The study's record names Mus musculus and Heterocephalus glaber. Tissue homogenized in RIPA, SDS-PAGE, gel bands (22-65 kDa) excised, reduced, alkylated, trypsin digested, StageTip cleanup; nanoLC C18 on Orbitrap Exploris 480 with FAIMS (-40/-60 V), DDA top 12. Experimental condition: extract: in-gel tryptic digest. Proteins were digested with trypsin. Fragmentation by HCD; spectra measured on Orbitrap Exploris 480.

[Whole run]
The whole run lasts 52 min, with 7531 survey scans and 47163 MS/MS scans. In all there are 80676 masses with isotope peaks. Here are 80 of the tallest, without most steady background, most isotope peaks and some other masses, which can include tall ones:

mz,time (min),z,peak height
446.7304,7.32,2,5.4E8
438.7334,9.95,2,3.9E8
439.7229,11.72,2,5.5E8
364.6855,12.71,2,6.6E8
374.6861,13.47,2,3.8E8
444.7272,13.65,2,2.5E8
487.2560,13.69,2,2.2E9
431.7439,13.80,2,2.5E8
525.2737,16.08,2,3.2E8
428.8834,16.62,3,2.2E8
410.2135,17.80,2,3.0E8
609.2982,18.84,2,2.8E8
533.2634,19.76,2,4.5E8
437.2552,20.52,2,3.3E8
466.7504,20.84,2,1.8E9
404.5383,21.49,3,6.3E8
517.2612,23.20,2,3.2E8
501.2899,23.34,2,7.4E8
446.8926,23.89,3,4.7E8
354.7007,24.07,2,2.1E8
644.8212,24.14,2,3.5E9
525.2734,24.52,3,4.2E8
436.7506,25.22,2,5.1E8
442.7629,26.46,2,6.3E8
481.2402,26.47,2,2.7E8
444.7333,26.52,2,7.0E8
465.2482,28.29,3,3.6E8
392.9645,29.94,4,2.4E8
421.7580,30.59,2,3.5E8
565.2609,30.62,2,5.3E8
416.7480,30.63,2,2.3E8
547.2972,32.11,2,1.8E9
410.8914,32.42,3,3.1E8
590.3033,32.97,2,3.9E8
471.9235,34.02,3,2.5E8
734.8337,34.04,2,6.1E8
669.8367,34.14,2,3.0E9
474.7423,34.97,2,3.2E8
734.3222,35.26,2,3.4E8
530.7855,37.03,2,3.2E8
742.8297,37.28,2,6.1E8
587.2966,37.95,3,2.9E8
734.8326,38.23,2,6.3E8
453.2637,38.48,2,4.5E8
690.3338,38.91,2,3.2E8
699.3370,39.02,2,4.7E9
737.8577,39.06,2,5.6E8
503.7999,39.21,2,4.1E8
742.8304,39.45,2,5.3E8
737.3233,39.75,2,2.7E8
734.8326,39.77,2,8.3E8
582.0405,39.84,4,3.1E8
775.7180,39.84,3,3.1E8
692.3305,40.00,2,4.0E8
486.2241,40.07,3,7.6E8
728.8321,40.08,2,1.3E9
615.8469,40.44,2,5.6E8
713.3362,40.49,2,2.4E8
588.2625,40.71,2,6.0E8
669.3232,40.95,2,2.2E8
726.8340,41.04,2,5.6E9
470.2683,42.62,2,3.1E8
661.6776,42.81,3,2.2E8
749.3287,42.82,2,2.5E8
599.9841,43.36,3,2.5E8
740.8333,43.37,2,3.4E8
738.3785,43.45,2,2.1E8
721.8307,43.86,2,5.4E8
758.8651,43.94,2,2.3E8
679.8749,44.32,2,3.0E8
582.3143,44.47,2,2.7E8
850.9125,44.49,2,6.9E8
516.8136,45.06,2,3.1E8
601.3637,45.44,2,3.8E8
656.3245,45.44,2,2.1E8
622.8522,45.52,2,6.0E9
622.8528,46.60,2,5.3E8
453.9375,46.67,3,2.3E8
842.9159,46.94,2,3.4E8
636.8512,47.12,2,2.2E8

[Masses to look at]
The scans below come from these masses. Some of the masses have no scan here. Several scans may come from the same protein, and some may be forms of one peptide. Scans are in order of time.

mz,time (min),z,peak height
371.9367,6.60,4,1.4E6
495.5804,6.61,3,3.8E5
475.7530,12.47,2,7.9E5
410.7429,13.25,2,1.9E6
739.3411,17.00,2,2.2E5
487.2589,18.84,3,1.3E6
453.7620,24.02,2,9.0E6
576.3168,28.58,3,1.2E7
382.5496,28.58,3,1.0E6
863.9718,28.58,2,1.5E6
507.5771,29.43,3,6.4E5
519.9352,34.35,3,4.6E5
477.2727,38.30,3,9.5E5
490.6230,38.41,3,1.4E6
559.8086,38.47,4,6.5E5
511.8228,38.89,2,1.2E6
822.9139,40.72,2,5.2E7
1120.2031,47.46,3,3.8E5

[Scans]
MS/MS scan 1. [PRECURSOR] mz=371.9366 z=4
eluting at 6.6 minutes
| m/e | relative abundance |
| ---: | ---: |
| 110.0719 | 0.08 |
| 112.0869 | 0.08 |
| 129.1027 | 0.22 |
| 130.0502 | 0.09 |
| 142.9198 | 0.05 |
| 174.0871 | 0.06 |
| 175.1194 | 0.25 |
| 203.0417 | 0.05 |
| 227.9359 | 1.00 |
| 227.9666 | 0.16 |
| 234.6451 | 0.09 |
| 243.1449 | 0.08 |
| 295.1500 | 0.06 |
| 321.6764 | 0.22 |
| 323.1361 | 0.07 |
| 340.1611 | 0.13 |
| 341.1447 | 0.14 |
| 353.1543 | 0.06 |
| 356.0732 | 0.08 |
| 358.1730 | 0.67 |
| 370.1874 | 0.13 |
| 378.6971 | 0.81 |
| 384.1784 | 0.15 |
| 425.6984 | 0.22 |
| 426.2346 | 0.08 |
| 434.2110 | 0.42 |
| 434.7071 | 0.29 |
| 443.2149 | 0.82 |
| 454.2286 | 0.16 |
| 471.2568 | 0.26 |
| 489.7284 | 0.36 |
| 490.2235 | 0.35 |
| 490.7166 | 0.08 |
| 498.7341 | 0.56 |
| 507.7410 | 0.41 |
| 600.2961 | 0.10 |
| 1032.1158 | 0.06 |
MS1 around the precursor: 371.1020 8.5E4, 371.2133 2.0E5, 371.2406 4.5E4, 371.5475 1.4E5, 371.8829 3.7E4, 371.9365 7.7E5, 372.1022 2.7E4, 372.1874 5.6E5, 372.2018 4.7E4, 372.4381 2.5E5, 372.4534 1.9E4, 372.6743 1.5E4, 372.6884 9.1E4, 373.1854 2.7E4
Annotated peaks: 175.1194 [y1] | 234.6451 [y3++] | 321.6764 [y5++] | 378.6971 [y6++] | 443.2149 [y7++] | 507.7410 [y8++] | 243.1449 [b2] | 358.1730 [b3] | 471.2568 [b4] | 600.2961 [b5] | 370.1874 [y6-NH3++] | 434.2110 [y7-H2O++] | 434.7071 [y7-NH3++] | 498.7341 [y8-H2O++] | 340.1611 [b3-H2O] | 341.1447 [b3-NH3] | 454.2286 [b4-NH3] | 110.0719 [Imm-H] | 112.0869 [Imm-R-NH3]
ID: KNDLEENSSHRR (0.99)
From: Leucine-rich PPR motif-containing protein, mitochondrial (LRPPRC, A0A0P6J7E1, Heterocephalus glaber)

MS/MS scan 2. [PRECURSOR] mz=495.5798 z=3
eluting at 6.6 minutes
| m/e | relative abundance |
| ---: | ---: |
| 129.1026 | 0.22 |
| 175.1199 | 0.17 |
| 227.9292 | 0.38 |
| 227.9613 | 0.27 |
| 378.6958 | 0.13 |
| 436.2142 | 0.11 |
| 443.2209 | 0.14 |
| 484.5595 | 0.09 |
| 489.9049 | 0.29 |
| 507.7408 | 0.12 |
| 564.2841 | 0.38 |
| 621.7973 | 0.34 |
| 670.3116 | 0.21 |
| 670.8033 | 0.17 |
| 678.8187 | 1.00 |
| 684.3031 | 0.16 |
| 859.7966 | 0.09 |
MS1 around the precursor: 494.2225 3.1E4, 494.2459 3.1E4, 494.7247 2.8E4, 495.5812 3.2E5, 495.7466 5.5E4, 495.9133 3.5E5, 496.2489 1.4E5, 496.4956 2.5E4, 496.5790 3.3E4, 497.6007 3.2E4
The same neutral mass as scan 1, at another charge and at about the same time. Shared peaks include scan 1's y1, y6++, y7++ and y8++.
Annotated peaks: 175.1199 [y1] | 378.6958 [y6++] | 443.2209 [y7++] | 507.7408 [y8++] | 564.2841 [y9++] | 621.7973 [y10++] | 678.8187 [y11++] | 670.3116 [y11-NH3++] | 489.9049 [precursor-NH3+++]
ID: KNDLEENSSHRR (0.99)
From: Leucine-rich PPR motif-containing protein, mitochondrial (LRPPRC, A0A0P6J7E1, Heterocephalus glaber)

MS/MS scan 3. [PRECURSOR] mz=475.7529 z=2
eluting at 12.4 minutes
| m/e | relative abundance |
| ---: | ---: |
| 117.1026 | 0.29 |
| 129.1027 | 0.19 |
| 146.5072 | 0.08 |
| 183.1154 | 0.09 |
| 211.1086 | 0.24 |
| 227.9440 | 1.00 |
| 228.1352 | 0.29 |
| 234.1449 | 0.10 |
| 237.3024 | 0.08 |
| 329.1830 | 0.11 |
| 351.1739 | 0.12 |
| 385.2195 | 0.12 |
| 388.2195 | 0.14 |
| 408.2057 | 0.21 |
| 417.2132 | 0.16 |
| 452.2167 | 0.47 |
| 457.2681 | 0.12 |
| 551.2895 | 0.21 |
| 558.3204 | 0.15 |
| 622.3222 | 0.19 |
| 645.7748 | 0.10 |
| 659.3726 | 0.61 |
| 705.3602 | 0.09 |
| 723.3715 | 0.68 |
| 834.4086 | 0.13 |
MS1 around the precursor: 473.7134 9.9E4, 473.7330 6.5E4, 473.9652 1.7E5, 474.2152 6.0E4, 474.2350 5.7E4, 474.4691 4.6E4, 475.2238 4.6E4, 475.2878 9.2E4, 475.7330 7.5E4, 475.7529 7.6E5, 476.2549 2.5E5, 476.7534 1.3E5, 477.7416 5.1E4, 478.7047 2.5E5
Annotated peaks: 351.1739 [y3] | 452.2167 [y4] | 551.2895 [y5] | 622.3222 [y6] | 723.3715 [y7] | 228.1352 [b2] | 329.1830 [b3] | 129.1027 [y1-H2O] | 388.2195 [y4-CH4SO] | 659.3726 [y7-CH4SO] | 705.3602 [y7-H2O] | 834.4086 [y8-NH3] | 417.2132 [y8-H2O++] | 211.1086 [b2-NH3]
ID: VQTAVTM(+15.99)GK (0.99)
From: Charged multivesicular body protein 1B1 (Chmp1b1, Q99LU0, Mus musculus) (or a close relative)

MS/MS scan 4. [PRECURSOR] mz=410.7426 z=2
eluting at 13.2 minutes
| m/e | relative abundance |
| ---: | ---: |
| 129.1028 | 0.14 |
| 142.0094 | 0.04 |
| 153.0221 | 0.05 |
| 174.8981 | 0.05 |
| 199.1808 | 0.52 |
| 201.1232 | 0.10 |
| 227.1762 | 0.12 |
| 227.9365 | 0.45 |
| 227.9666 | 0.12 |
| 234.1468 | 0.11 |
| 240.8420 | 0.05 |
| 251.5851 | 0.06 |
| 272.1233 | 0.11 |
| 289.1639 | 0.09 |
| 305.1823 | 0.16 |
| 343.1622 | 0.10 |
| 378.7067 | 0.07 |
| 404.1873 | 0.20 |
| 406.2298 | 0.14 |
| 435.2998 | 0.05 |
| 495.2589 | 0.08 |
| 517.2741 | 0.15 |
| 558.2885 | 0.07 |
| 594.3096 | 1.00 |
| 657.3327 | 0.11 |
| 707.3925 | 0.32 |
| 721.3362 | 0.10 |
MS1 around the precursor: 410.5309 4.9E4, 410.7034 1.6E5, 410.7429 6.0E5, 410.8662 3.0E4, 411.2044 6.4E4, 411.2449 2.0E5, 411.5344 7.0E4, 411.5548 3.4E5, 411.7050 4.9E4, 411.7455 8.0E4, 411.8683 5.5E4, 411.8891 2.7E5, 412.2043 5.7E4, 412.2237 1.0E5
Annotated peaks: 234.1468 [y2] | 305.1823 [y3] | 406.2298 [y4] | 594.3096 [y6] | 707.3925 [y7] | 227.1762 [b2] | 129.1028 [y1-H2O] | 199.1808 [a2] | 201.1232 [int(IS)]
ID: IISTTASK (0.99)
From: Vesicle-associated membrane protein-associated protein B (VAPB, G5AUM1, Heterocephalus glaber)

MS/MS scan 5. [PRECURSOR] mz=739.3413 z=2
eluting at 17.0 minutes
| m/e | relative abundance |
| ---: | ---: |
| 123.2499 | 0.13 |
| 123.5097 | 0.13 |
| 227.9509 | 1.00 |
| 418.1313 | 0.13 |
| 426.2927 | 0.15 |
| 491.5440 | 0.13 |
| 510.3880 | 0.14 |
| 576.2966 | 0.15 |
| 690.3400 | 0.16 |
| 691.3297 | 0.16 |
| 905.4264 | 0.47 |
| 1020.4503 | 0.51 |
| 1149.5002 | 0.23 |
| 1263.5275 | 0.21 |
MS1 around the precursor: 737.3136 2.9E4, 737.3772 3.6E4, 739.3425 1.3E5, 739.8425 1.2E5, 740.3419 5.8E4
Annotated peaks: 576.2966 [y4] | 690.3400 [y5] | 905.4264 [y7] | 1020.4503 [y8] | 1149.5002 [y9] | 1263.5275 [y10]
ID: LTNEDSQNC(+57.02)QLR (0.99)
From: Filamin A-interacting protein 1-like isoform X1 (Filip1l, A0AAX6PSZ3, Heterocephalus glaber)

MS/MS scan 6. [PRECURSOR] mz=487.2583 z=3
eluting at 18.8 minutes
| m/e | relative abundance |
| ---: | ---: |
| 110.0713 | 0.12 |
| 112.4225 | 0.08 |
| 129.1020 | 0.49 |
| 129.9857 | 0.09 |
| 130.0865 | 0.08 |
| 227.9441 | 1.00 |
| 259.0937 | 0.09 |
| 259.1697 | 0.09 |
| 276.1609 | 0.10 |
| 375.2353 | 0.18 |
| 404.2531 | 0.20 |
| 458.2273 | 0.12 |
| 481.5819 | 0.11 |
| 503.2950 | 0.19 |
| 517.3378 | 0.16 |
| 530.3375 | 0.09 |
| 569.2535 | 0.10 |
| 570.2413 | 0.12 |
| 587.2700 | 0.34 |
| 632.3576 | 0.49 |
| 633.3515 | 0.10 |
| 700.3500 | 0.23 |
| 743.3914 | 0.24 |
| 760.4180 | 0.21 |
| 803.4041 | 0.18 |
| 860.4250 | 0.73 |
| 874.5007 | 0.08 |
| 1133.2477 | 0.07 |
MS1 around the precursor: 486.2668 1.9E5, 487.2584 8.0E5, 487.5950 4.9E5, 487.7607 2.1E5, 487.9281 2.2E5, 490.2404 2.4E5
Annotated peaks: 404.2531 [y3] | 517.3378 [y4] | 259.1697 [y4++] | 632.3576 [y5] | 760.4180 [y6] | 458.2273 [b4] | 587.2700 [b5] | 700.3500 [b6] | 129.1020 [y1-H2O] | 130.0865 [y1-NH3] | 743.3914 [y6-NH3] | 569.2535 [b5-H2O] | 570.2413 [b5-NH3] | 481.5819 [precursor-NH3+++] | 259.0937 [int(EE)]
ID: KAEEELQDIKEK (0.99)
From: Filamin A-interacting protein 1-like isoform X1 (Filip1l, A0AAX6PSZ3, Heterocephalus glaber)

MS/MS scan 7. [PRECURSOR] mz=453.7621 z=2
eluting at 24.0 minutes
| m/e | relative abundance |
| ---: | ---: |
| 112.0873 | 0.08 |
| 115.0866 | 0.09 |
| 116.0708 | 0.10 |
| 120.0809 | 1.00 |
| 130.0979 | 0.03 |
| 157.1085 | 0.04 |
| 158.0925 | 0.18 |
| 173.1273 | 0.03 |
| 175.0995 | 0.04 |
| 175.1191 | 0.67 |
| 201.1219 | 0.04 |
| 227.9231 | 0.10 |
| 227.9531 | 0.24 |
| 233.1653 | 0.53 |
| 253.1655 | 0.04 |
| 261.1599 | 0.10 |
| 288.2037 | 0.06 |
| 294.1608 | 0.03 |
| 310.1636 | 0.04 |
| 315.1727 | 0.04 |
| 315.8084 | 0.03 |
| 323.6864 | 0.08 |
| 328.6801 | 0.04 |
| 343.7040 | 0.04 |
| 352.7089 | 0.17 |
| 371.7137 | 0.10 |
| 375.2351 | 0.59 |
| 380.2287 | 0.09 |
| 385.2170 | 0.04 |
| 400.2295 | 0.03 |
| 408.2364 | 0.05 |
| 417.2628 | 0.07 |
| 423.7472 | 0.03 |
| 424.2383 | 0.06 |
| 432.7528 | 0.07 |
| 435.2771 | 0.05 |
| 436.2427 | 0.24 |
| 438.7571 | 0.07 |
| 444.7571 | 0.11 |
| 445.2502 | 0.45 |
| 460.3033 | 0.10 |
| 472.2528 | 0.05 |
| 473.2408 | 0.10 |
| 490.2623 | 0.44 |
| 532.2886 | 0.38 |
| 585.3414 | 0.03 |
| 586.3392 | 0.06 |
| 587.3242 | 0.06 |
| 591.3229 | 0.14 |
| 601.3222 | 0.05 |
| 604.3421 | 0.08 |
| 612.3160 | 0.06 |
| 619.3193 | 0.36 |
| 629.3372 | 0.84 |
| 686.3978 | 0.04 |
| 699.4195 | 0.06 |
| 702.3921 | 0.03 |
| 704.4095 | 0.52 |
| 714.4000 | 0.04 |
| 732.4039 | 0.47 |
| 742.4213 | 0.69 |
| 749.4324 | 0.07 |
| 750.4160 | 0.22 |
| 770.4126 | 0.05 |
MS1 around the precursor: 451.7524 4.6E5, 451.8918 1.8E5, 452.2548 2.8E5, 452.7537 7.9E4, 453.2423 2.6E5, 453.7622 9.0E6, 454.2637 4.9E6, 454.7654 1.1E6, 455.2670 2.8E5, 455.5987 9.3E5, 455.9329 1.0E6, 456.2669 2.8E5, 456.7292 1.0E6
Annotated peaks: 175.1191 [y1] | 288.2037 [y2] | 375.2351 [y3] | 490.2623 [y4] | 323.6864 [y5++] | 380.2287 [y6++] | 261.1599 [b2] | 417.2628 [b3] | 532.2886 [b4] | 619.3193 [b5] | 310.1636 [b5++] | 732.4039 [b6] | 157.1085 [y1-H2O] | 158.0925 [y1-NH3] | 472.2528 [y4-H2O] | 473.2408 [y4-NH3] | 629.3372 [y5-NH3] | 315.1727 [y5-NH3++] | 742.4213 [y6-NH3] | 371.7137 [y6-NH3++] | 714.4000 [b6-H2O] | 233.1653 [a2] | 591.3229 [a5] | 704.4095 [a6] | 444.7571 [precursor-H2O++] | 445.2502 [precursor-NH3++] | 173.1273 [int(SL-CO)] | 201.1219 [int(SL)] | 385.2170 [int(LRD)] | 112.0873 [Imm-R-NH3] | 120.0809 [Imm-F]
ID: FLRDSLR (0.85)

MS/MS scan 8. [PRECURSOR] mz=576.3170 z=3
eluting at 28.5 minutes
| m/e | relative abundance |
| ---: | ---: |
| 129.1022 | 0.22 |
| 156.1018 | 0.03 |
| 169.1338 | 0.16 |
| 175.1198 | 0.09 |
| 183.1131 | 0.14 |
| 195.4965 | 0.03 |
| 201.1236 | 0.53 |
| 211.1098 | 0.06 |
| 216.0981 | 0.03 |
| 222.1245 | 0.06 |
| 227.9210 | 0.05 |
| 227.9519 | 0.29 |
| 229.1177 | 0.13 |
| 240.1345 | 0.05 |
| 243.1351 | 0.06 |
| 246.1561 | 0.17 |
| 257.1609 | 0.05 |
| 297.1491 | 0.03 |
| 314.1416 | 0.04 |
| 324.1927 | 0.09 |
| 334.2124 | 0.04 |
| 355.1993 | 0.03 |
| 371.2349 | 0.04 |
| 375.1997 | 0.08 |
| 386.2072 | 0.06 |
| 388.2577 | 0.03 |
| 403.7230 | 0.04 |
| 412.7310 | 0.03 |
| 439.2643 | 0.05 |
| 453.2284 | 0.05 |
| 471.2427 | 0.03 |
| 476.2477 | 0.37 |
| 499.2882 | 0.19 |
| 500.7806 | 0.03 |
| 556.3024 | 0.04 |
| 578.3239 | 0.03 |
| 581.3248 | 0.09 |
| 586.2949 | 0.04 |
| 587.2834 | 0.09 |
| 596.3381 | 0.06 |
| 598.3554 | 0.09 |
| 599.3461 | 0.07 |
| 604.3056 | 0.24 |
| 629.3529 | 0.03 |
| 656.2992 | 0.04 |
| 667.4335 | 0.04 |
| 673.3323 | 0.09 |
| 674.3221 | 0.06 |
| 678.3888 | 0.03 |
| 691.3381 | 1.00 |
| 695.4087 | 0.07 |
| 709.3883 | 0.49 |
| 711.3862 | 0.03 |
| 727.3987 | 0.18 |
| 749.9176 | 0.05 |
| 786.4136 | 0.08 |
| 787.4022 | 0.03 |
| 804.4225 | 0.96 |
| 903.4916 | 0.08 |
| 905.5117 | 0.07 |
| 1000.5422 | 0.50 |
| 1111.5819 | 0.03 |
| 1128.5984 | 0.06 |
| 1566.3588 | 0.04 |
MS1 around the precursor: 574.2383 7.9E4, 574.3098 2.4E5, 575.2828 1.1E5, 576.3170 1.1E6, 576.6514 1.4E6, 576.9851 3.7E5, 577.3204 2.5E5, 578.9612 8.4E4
Annotated peaks: 175.1198 [y1] | 246.1561 [y2] | 375.1997 [y3] | 476.2477 [y4] | 604.3056 [y5] | 691.3381 [y6] | 804.4225 [y7] | 903.4916 [y8] | 1000.5422 [y9] | 500.7806 [y9++] | 1128.5984 [y10] | 749.9176 [y13++] | 229.1177 [b2] | 471.2427 [b4] | 599.3461 [b5] | 727.3987 [b6] | 412.7310 [b7++] | 586.2949 [y5-H2O] | 587.2834 [y5-NH3] | 673.3323 [y6-H2O] | 786.4136 [y7-H2O] | 787.4022 [y7-NH3] | 1111.5819 [y10-NH3] | 211.1098 [b2-H2O] | 324.1927 [b3-H2O] | 581.3248 [b5-H2O] | 709.3883 [b6-H2O] | 355.1993 [b6-H2O++] | 403.7230 [b7-H2O++] | 905.5117 [b8-H2O] | 201.1236 [a2] | 216.0981 [int(SQ)] | 243.1351 [int(LE)] | 257.1609 [int(KQ)] | 386.2072 [int(EKQ)] | 499.2882 [int(LEKQ)]
ID: EVLEKQPVLSQTEAR (0.99)
From: Proteasome subunit beta (Psmb4, A0AAX6PKA6, Heterocephalus glaber)

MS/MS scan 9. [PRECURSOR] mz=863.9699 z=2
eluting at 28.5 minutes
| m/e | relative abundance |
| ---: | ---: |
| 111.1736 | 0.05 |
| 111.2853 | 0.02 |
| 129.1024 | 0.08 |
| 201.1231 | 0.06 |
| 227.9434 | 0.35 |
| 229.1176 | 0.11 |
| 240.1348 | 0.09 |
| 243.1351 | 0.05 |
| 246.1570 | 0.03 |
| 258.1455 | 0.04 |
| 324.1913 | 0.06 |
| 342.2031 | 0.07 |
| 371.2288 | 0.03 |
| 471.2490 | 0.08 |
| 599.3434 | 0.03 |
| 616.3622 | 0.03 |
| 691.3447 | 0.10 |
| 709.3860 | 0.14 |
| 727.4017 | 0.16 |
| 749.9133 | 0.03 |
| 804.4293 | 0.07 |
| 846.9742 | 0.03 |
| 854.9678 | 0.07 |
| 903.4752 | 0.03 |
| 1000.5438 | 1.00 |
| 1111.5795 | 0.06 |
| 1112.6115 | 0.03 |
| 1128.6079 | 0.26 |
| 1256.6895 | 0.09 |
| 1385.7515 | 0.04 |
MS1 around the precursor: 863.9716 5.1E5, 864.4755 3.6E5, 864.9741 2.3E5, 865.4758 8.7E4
Same neutral mass as scan 8, in a different charge state and at about the same time. The peaks in common include scan 8's b6, y2, y6, y7, y8, y9, y10 and y13++.
Annotated peaks: 246.1570 [y2] | 691.3447 [y6] | 804.4293 [y7] | 903.4752 [y8] | 1000.5438 [y9] | 1128.6079 [y10] | 1256.6895 [y11] | 1385.7515 [y12] | 749.9133 [y13++] | 229.1176 [b2] | 342.2031 [b3] | 471.2490 [b4] | 599.3434 [b5] | 727.4017 [b6] | 1111.5795 [y10-NH3] | 324.1913 [b3-H2O] | 709.3860 [b6-H2O] | 201.1231 [a2] | 854.9678 [precursor-H2O++] | 240.1348 [int(EK-H2O)] | 243.1351 [int(LE)] | 258.1455 [int(EK)] | 371.2288 [int(LEK)]
ID: EVLEKQPVLSQTEAR (0.99)
From: Proteasome subunit beta (Psmb4, A0AAX6PKA6, Heterocephalus glaber)

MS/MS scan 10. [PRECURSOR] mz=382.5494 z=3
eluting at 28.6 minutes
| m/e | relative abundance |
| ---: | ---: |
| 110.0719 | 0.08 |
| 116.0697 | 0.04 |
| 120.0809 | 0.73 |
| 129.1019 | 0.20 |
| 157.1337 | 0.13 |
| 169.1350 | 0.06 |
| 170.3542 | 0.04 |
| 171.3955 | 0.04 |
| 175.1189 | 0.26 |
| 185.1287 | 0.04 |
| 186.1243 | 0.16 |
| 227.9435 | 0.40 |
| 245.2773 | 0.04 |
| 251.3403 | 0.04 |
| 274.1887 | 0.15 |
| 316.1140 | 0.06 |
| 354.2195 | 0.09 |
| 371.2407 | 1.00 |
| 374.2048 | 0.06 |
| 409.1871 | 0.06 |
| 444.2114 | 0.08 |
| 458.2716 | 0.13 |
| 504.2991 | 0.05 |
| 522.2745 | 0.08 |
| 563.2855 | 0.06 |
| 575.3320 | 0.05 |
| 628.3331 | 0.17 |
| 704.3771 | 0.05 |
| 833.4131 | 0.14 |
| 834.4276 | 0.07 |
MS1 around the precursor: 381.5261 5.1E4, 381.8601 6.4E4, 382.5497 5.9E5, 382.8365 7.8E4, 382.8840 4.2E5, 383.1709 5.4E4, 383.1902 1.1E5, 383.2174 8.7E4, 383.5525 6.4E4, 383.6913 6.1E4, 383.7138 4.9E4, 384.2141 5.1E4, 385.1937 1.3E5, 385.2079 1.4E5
Annotated peaks: 175.1189 [y1] | 274.1887 [y2] | 371.2407 [y3] | 186.1243 [y3++] | 575.3320 [y5] | 704.3771 [y6] | 833.4131 [y7] | 185.1287 [b2] | 628.3331 [b6] | 354.2195 [y3-NH3] | 157.1337 [a2] | 316.1140 [int(EEG)] | 444.2114 [int(KEEG)] | 120.0809 [Imm-F]
ID: ALKEEGFPVR (0.99)
From: Leucine-rich PPR motif-containing protein, mitochondrial (LRPPRC, A0A0P6J7E1, Heterocephalus glaber)

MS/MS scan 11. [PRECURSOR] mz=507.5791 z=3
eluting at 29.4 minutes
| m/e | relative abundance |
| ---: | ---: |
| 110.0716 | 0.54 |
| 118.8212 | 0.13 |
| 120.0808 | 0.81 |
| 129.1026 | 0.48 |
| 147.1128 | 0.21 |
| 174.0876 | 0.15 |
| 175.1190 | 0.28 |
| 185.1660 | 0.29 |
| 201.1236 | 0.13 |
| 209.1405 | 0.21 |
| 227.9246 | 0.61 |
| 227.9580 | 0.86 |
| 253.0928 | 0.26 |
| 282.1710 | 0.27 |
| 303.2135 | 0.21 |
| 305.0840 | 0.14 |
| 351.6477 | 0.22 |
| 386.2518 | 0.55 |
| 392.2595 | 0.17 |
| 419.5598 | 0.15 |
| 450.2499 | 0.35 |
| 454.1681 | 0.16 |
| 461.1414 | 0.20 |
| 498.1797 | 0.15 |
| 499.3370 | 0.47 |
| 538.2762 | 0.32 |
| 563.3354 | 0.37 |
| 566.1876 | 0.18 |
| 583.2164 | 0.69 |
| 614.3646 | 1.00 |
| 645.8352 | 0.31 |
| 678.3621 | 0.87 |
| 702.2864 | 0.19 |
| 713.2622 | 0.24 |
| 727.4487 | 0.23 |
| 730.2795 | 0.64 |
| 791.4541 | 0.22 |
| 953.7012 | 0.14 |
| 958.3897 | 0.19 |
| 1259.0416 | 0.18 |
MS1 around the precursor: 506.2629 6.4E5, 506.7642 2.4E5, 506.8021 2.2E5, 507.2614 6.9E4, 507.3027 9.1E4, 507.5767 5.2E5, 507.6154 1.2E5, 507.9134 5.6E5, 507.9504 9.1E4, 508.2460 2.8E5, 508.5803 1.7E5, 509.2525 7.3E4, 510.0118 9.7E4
Annotated peaks: 175.1190 [y1] | 303.2135 [y2] | 450.2499 [y3] | 563.3354 [y4] | 282.1710 [y4++] | 678.3621 [y5] | 454.1681 [b4] | 583.2164 [b5] | 730.2795 [b6] | 958.3897 [b8] | 386.2518 [y3-CH4SO] | 499.3370 [y4-CH4SO] | 614.3646 [y5-CH4SO] | 727.4487 [y6-CH4SO] | 566.1876 [b5-NH3] | 174.0876 [a2] | 702.2864 [a6] | 253.0928 [int(HD)] | 110.0716 [Imm-H] | 120.0808 [Imm-F]
ID: NSHDEFLDIM(+15.99)KR (0.99)
From: Deoxyribonuclease TATDN1 (Tatdn1, A0AAX6SHF9, Heterocephalus glaber)

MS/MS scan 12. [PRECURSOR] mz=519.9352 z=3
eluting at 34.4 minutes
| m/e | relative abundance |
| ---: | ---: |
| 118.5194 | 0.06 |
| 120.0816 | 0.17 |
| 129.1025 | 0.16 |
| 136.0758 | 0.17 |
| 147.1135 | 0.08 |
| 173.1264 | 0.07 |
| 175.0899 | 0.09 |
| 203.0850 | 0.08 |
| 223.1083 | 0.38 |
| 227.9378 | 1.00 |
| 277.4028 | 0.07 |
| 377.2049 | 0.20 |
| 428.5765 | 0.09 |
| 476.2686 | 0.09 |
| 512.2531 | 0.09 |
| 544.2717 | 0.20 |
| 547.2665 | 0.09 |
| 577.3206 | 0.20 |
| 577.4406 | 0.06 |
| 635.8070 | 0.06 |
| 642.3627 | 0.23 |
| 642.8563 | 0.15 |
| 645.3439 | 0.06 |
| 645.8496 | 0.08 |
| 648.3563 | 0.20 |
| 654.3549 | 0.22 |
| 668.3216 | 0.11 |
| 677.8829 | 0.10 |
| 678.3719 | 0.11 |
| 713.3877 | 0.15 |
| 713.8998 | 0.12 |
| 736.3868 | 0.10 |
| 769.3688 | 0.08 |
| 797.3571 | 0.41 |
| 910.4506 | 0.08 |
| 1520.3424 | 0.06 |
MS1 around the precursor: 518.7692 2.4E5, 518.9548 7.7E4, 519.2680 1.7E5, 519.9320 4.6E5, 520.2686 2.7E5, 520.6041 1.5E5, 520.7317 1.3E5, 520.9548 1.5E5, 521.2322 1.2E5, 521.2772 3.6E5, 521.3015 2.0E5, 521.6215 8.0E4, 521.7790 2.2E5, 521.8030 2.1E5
Annotated peaks: 147.1135 [y1] | 377.2049 [y3] | 476.2686 [y4] | 577.3206 [y5] | 648.3563 [y6] | 654.3549 [y11++] | 668.3216 [b5] | 797.3571 [b6] | 910.4506 [b7] | 129.1025 [y1-H2O] | 645.3439 [y11-H2O++] | 645.8496 [y11-NH3++] | 223.1083 [a2] | 769.3688 [a6] | 547.2665 [int(NRFE)] | 120.0816 [Imm-F] | 136.0758 [Imm-Y]
ID: SYNRFEIATVTEK (0.99)
From: Proteasome subunit beta (Psmb4, A0AAX6PKA6, Heterocephalus glaber)

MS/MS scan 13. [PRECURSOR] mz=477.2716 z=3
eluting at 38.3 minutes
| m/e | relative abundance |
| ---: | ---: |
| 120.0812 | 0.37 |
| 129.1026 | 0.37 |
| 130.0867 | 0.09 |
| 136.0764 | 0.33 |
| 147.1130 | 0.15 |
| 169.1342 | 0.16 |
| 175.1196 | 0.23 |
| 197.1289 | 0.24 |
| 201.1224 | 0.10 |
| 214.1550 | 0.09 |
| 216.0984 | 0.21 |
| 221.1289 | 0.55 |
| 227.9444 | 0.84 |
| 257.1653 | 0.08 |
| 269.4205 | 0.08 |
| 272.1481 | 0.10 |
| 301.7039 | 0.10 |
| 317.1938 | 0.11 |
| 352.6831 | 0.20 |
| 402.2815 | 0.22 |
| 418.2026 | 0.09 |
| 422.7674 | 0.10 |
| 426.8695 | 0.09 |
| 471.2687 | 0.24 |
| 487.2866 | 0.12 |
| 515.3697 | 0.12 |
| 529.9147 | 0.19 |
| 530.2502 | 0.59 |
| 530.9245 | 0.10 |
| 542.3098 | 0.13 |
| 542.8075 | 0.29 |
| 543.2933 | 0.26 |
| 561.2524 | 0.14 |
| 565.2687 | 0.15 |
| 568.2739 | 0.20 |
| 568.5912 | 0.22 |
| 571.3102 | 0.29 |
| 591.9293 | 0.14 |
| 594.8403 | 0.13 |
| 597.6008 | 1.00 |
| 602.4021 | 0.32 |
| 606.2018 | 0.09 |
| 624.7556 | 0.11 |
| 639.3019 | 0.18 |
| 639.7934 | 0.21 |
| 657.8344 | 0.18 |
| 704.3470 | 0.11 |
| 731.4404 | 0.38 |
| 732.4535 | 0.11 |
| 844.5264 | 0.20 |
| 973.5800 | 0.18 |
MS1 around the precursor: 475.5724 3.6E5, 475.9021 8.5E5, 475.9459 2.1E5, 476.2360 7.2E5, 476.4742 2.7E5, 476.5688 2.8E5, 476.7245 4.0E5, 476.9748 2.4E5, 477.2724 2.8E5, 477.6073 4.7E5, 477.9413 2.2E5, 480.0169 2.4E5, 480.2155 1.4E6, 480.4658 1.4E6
Annotated peaks: 175.1196 [y1] | 402.2815 [y3] | 515.3697 [y4] | 602.4021 [y5] | 301.7039 [y5++] | 731.4404 [y6] | 844.5264 [y7] | 422.7674 [y7++] | 973.5800 [y8] | 487.2866 [y8++] | 594.8403 [y10++] | 257.1653 [y2-NH3] | 542.3098 [y9-H2O++] | 542.8075 [y9-NH3++] | 568.2739 [b5-H2O] | 214.1550 [a2] | 471.2687 [precursor-H2O+++]
ID: QLSQELESLKVR (0.99)
From: Filamin A-interacting protein 1-like isoform X1 (Filip1l, A0AAX6PSZ3, Heterocephalus glaber)

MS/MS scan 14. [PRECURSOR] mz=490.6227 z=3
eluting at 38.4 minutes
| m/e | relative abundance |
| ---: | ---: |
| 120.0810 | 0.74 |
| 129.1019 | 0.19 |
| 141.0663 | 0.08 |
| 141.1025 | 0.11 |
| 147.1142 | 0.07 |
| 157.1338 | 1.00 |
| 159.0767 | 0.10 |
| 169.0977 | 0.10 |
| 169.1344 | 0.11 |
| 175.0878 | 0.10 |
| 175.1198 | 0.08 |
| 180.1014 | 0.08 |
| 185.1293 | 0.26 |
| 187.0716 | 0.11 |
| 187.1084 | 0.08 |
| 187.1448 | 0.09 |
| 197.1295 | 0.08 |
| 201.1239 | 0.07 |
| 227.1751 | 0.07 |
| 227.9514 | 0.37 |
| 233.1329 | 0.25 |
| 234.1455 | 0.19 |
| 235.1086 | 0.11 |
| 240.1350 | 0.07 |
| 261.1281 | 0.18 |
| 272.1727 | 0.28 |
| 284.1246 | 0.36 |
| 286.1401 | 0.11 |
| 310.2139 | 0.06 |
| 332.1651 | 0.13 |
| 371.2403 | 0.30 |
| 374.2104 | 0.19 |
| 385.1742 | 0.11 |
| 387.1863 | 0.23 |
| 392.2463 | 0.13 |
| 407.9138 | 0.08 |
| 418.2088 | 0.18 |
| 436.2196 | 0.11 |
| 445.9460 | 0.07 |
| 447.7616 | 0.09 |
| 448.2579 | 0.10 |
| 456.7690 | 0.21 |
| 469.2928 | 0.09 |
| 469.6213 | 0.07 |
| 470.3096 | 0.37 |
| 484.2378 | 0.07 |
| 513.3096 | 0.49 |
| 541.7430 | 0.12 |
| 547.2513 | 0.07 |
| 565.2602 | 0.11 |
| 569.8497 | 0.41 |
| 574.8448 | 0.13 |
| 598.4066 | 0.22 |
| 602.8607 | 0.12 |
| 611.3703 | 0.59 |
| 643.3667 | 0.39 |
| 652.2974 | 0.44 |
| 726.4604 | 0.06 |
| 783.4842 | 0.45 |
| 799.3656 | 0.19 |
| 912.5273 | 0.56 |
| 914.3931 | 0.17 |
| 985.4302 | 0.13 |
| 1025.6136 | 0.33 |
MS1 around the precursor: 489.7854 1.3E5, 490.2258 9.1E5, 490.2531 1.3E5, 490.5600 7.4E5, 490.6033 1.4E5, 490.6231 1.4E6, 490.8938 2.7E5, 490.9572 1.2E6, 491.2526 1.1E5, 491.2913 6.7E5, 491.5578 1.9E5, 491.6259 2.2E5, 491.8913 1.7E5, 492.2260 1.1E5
Annotated peaks: 175.1198 [y1] | 272.1727 [y2] | 371.2403 [y3] | 470.3096 [y4] | 598.4066 [y5] | 726.4604 [y6] | 783.4842 [y7] | 392.2463 [y7++] | 912.5273 [y8] | 456.7690 [y8++] | 1025.6136 [y9] | 513.3096 [y9++] | 569.8497 [y10++] | 643.3667 [y11++] | 185.1293 [b2] | 332.1651 [b3] | 447.7616 [y8-H2O++] | 448.2579 [y8-NH3++] | 611.3703 [y11-CH4SO++] | 157.1338 [a2] | 469.2928 [precursor-CH4SO+++] | 159.0767 [int(EG-CO)] | 169.1344 [int(VP-CO)] | 187.0716 [int(EG)] | 197.1295 [int(VP)] | 227.1751 [int(LL)] | 233.1329 [int(IM(+15.99)-CO)] | 261.1281 [int(IM(+15.99))] | 374.2104 [int(IM(+15.99)L)]
ID: AIM(+15.99)LLEGQKVVPR (0.99)
From: Epimerase family protein SDR39U1 (Sdr39u1, Q5M8N4, Mus musculus)

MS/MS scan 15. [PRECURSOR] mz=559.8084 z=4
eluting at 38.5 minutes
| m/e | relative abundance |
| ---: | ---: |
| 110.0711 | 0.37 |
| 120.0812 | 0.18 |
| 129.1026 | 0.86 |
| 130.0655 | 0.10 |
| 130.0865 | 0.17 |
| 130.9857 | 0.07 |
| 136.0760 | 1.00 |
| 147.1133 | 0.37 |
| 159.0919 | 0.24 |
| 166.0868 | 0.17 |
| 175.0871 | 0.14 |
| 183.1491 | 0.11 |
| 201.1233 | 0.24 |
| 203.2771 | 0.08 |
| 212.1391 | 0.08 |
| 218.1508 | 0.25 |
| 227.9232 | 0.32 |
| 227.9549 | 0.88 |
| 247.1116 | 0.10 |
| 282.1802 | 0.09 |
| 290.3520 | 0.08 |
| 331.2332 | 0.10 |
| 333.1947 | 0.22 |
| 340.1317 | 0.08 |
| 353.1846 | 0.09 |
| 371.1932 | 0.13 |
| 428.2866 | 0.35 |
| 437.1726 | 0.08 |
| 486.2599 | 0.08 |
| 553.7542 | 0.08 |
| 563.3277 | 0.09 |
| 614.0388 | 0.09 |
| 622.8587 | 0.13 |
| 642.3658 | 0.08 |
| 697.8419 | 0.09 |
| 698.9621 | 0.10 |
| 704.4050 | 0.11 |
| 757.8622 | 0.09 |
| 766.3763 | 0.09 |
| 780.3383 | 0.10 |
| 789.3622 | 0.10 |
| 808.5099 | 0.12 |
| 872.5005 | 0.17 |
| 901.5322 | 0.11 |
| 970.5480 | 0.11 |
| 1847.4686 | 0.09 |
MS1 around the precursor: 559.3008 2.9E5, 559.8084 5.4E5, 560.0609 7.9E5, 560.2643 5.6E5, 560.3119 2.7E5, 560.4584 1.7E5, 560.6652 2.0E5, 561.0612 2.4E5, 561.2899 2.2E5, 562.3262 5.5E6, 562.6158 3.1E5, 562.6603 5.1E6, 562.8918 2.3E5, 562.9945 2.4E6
Annotated peaks: nothing assigned
ID: not identified

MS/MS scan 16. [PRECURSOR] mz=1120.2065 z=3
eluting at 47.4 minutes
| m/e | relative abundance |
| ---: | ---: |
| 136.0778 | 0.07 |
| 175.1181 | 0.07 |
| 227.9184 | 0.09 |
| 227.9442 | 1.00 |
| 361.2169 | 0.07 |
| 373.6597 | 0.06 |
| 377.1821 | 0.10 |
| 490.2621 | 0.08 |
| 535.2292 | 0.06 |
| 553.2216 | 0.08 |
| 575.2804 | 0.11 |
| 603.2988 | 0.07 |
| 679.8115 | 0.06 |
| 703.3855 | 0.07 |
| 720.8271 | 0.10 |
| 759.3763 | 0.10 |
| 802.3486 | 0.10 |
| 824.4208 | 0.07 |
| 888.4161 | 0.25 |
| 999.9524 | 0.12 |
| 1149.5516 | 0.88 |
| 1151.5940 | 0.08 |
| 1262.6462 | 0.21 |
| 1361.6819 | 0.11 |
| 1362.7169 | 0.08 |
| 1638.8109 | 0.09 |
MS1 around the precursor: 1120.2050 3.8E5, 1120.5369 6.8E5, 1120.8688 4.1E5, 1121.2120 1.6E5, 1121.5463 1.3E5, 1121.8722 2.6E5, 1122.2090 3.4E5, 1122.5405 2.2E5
Annotated peaks: 175.1181 [y1] | 361.2169 [y3] | 490.2621 [y4] | 703.3855 [y6] | 1149.5516 [y10] | 575.2804 [y10++] | 1262.6462 [y11] | 1361.6819 [y12] | 1638.8109 [y14] | 603.2988 [b5] | 759.3763 [b7] | 888.4161 [b8] | 824.4208 [b8-CH4SO] | 720.8271 [b13-H2O++] | 802.3486 [b14-H2O++] | 377.1821 [int(YVN)] | 136.0778 [Imm-Y]
ID: AM(+15.99)REVGVEPDQETYVNYVLPSFDNVESVR (0.90)
From: Leucine-rich PPR motif-containing protein, mitochondrial (LRPPRC, A0A0P6J7E1, Heterocephalus glaber)

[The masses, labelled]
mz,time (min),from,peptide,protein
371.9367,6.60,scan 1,KNDLEENSSHRR,LRPPRC
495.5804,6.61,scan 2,KNDLEENSSHRR,LRPPRC
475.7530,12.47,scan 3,VQTAVTM(+15.99)GK,Chmp1b1 (or a close relative)
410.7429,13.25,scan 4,IISTTASK,VAPB
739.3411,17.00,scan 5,LTNEDSQNC(+57.02)QLR,Filip1l
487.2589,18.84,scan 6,KAEEELQDIKEK,Filip1l
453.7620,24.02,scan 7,FLRDSLR,-
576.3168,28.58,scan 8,EVLEKQPVLSQTEAR,Psmb4
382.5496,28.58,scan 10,ALKEEGFPVR,LRPPRC
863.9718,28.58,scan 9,EVLEKQPVLSQTEAR,Psmb4
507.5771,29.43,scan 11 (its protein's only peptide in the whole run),NSHDEFLDIM(+15.99)KR,Tatdn1 (rests on one peptide)
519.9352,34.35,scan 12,SYNRFEIATVTEK,Psmb4
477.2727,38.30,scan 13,QLSQELESLKVR,Filip1l
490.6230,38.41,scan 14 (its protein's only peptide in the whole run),AIM(+15.99)LLEGQKVVPR,Sdr39u1 (rests on one peptide)
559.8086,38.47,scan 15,unknown,-
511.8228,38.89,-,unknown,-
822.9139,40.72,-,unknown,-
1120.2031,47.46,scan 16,AM(+15.99)REVGVEPDQETYVNYVLPSFDNVESVR,LRPPRC

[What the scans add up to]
- Scans 1, 2, 10 and 16: 3 peptides of Leucine-rich PPR motif-containing protein, mitochondrial (LRPPRC, A0A0P6J7E1, Heterocephalus glaber). These scans cover residues 66-77, 435-444 and 470-498 of its 1394 residues.
- Scans 5, 6 and 13: 3 peptides of Filamin A-interacting protein 1-like isoform X1 (Filip1l, A0AAX6PSZ3, Heterocephalus glaber). These scans cover residues 310-321, 343-354 and 454-465 of its 1128 residues.
- Scans 8, 9 and 12: 2 peptides of Proteasome subunit beta (Psmb4, A0AAX6PKA6, Heterocephalus glaber). These scans cover residues 197-211 and 228-240 of its 263 residues.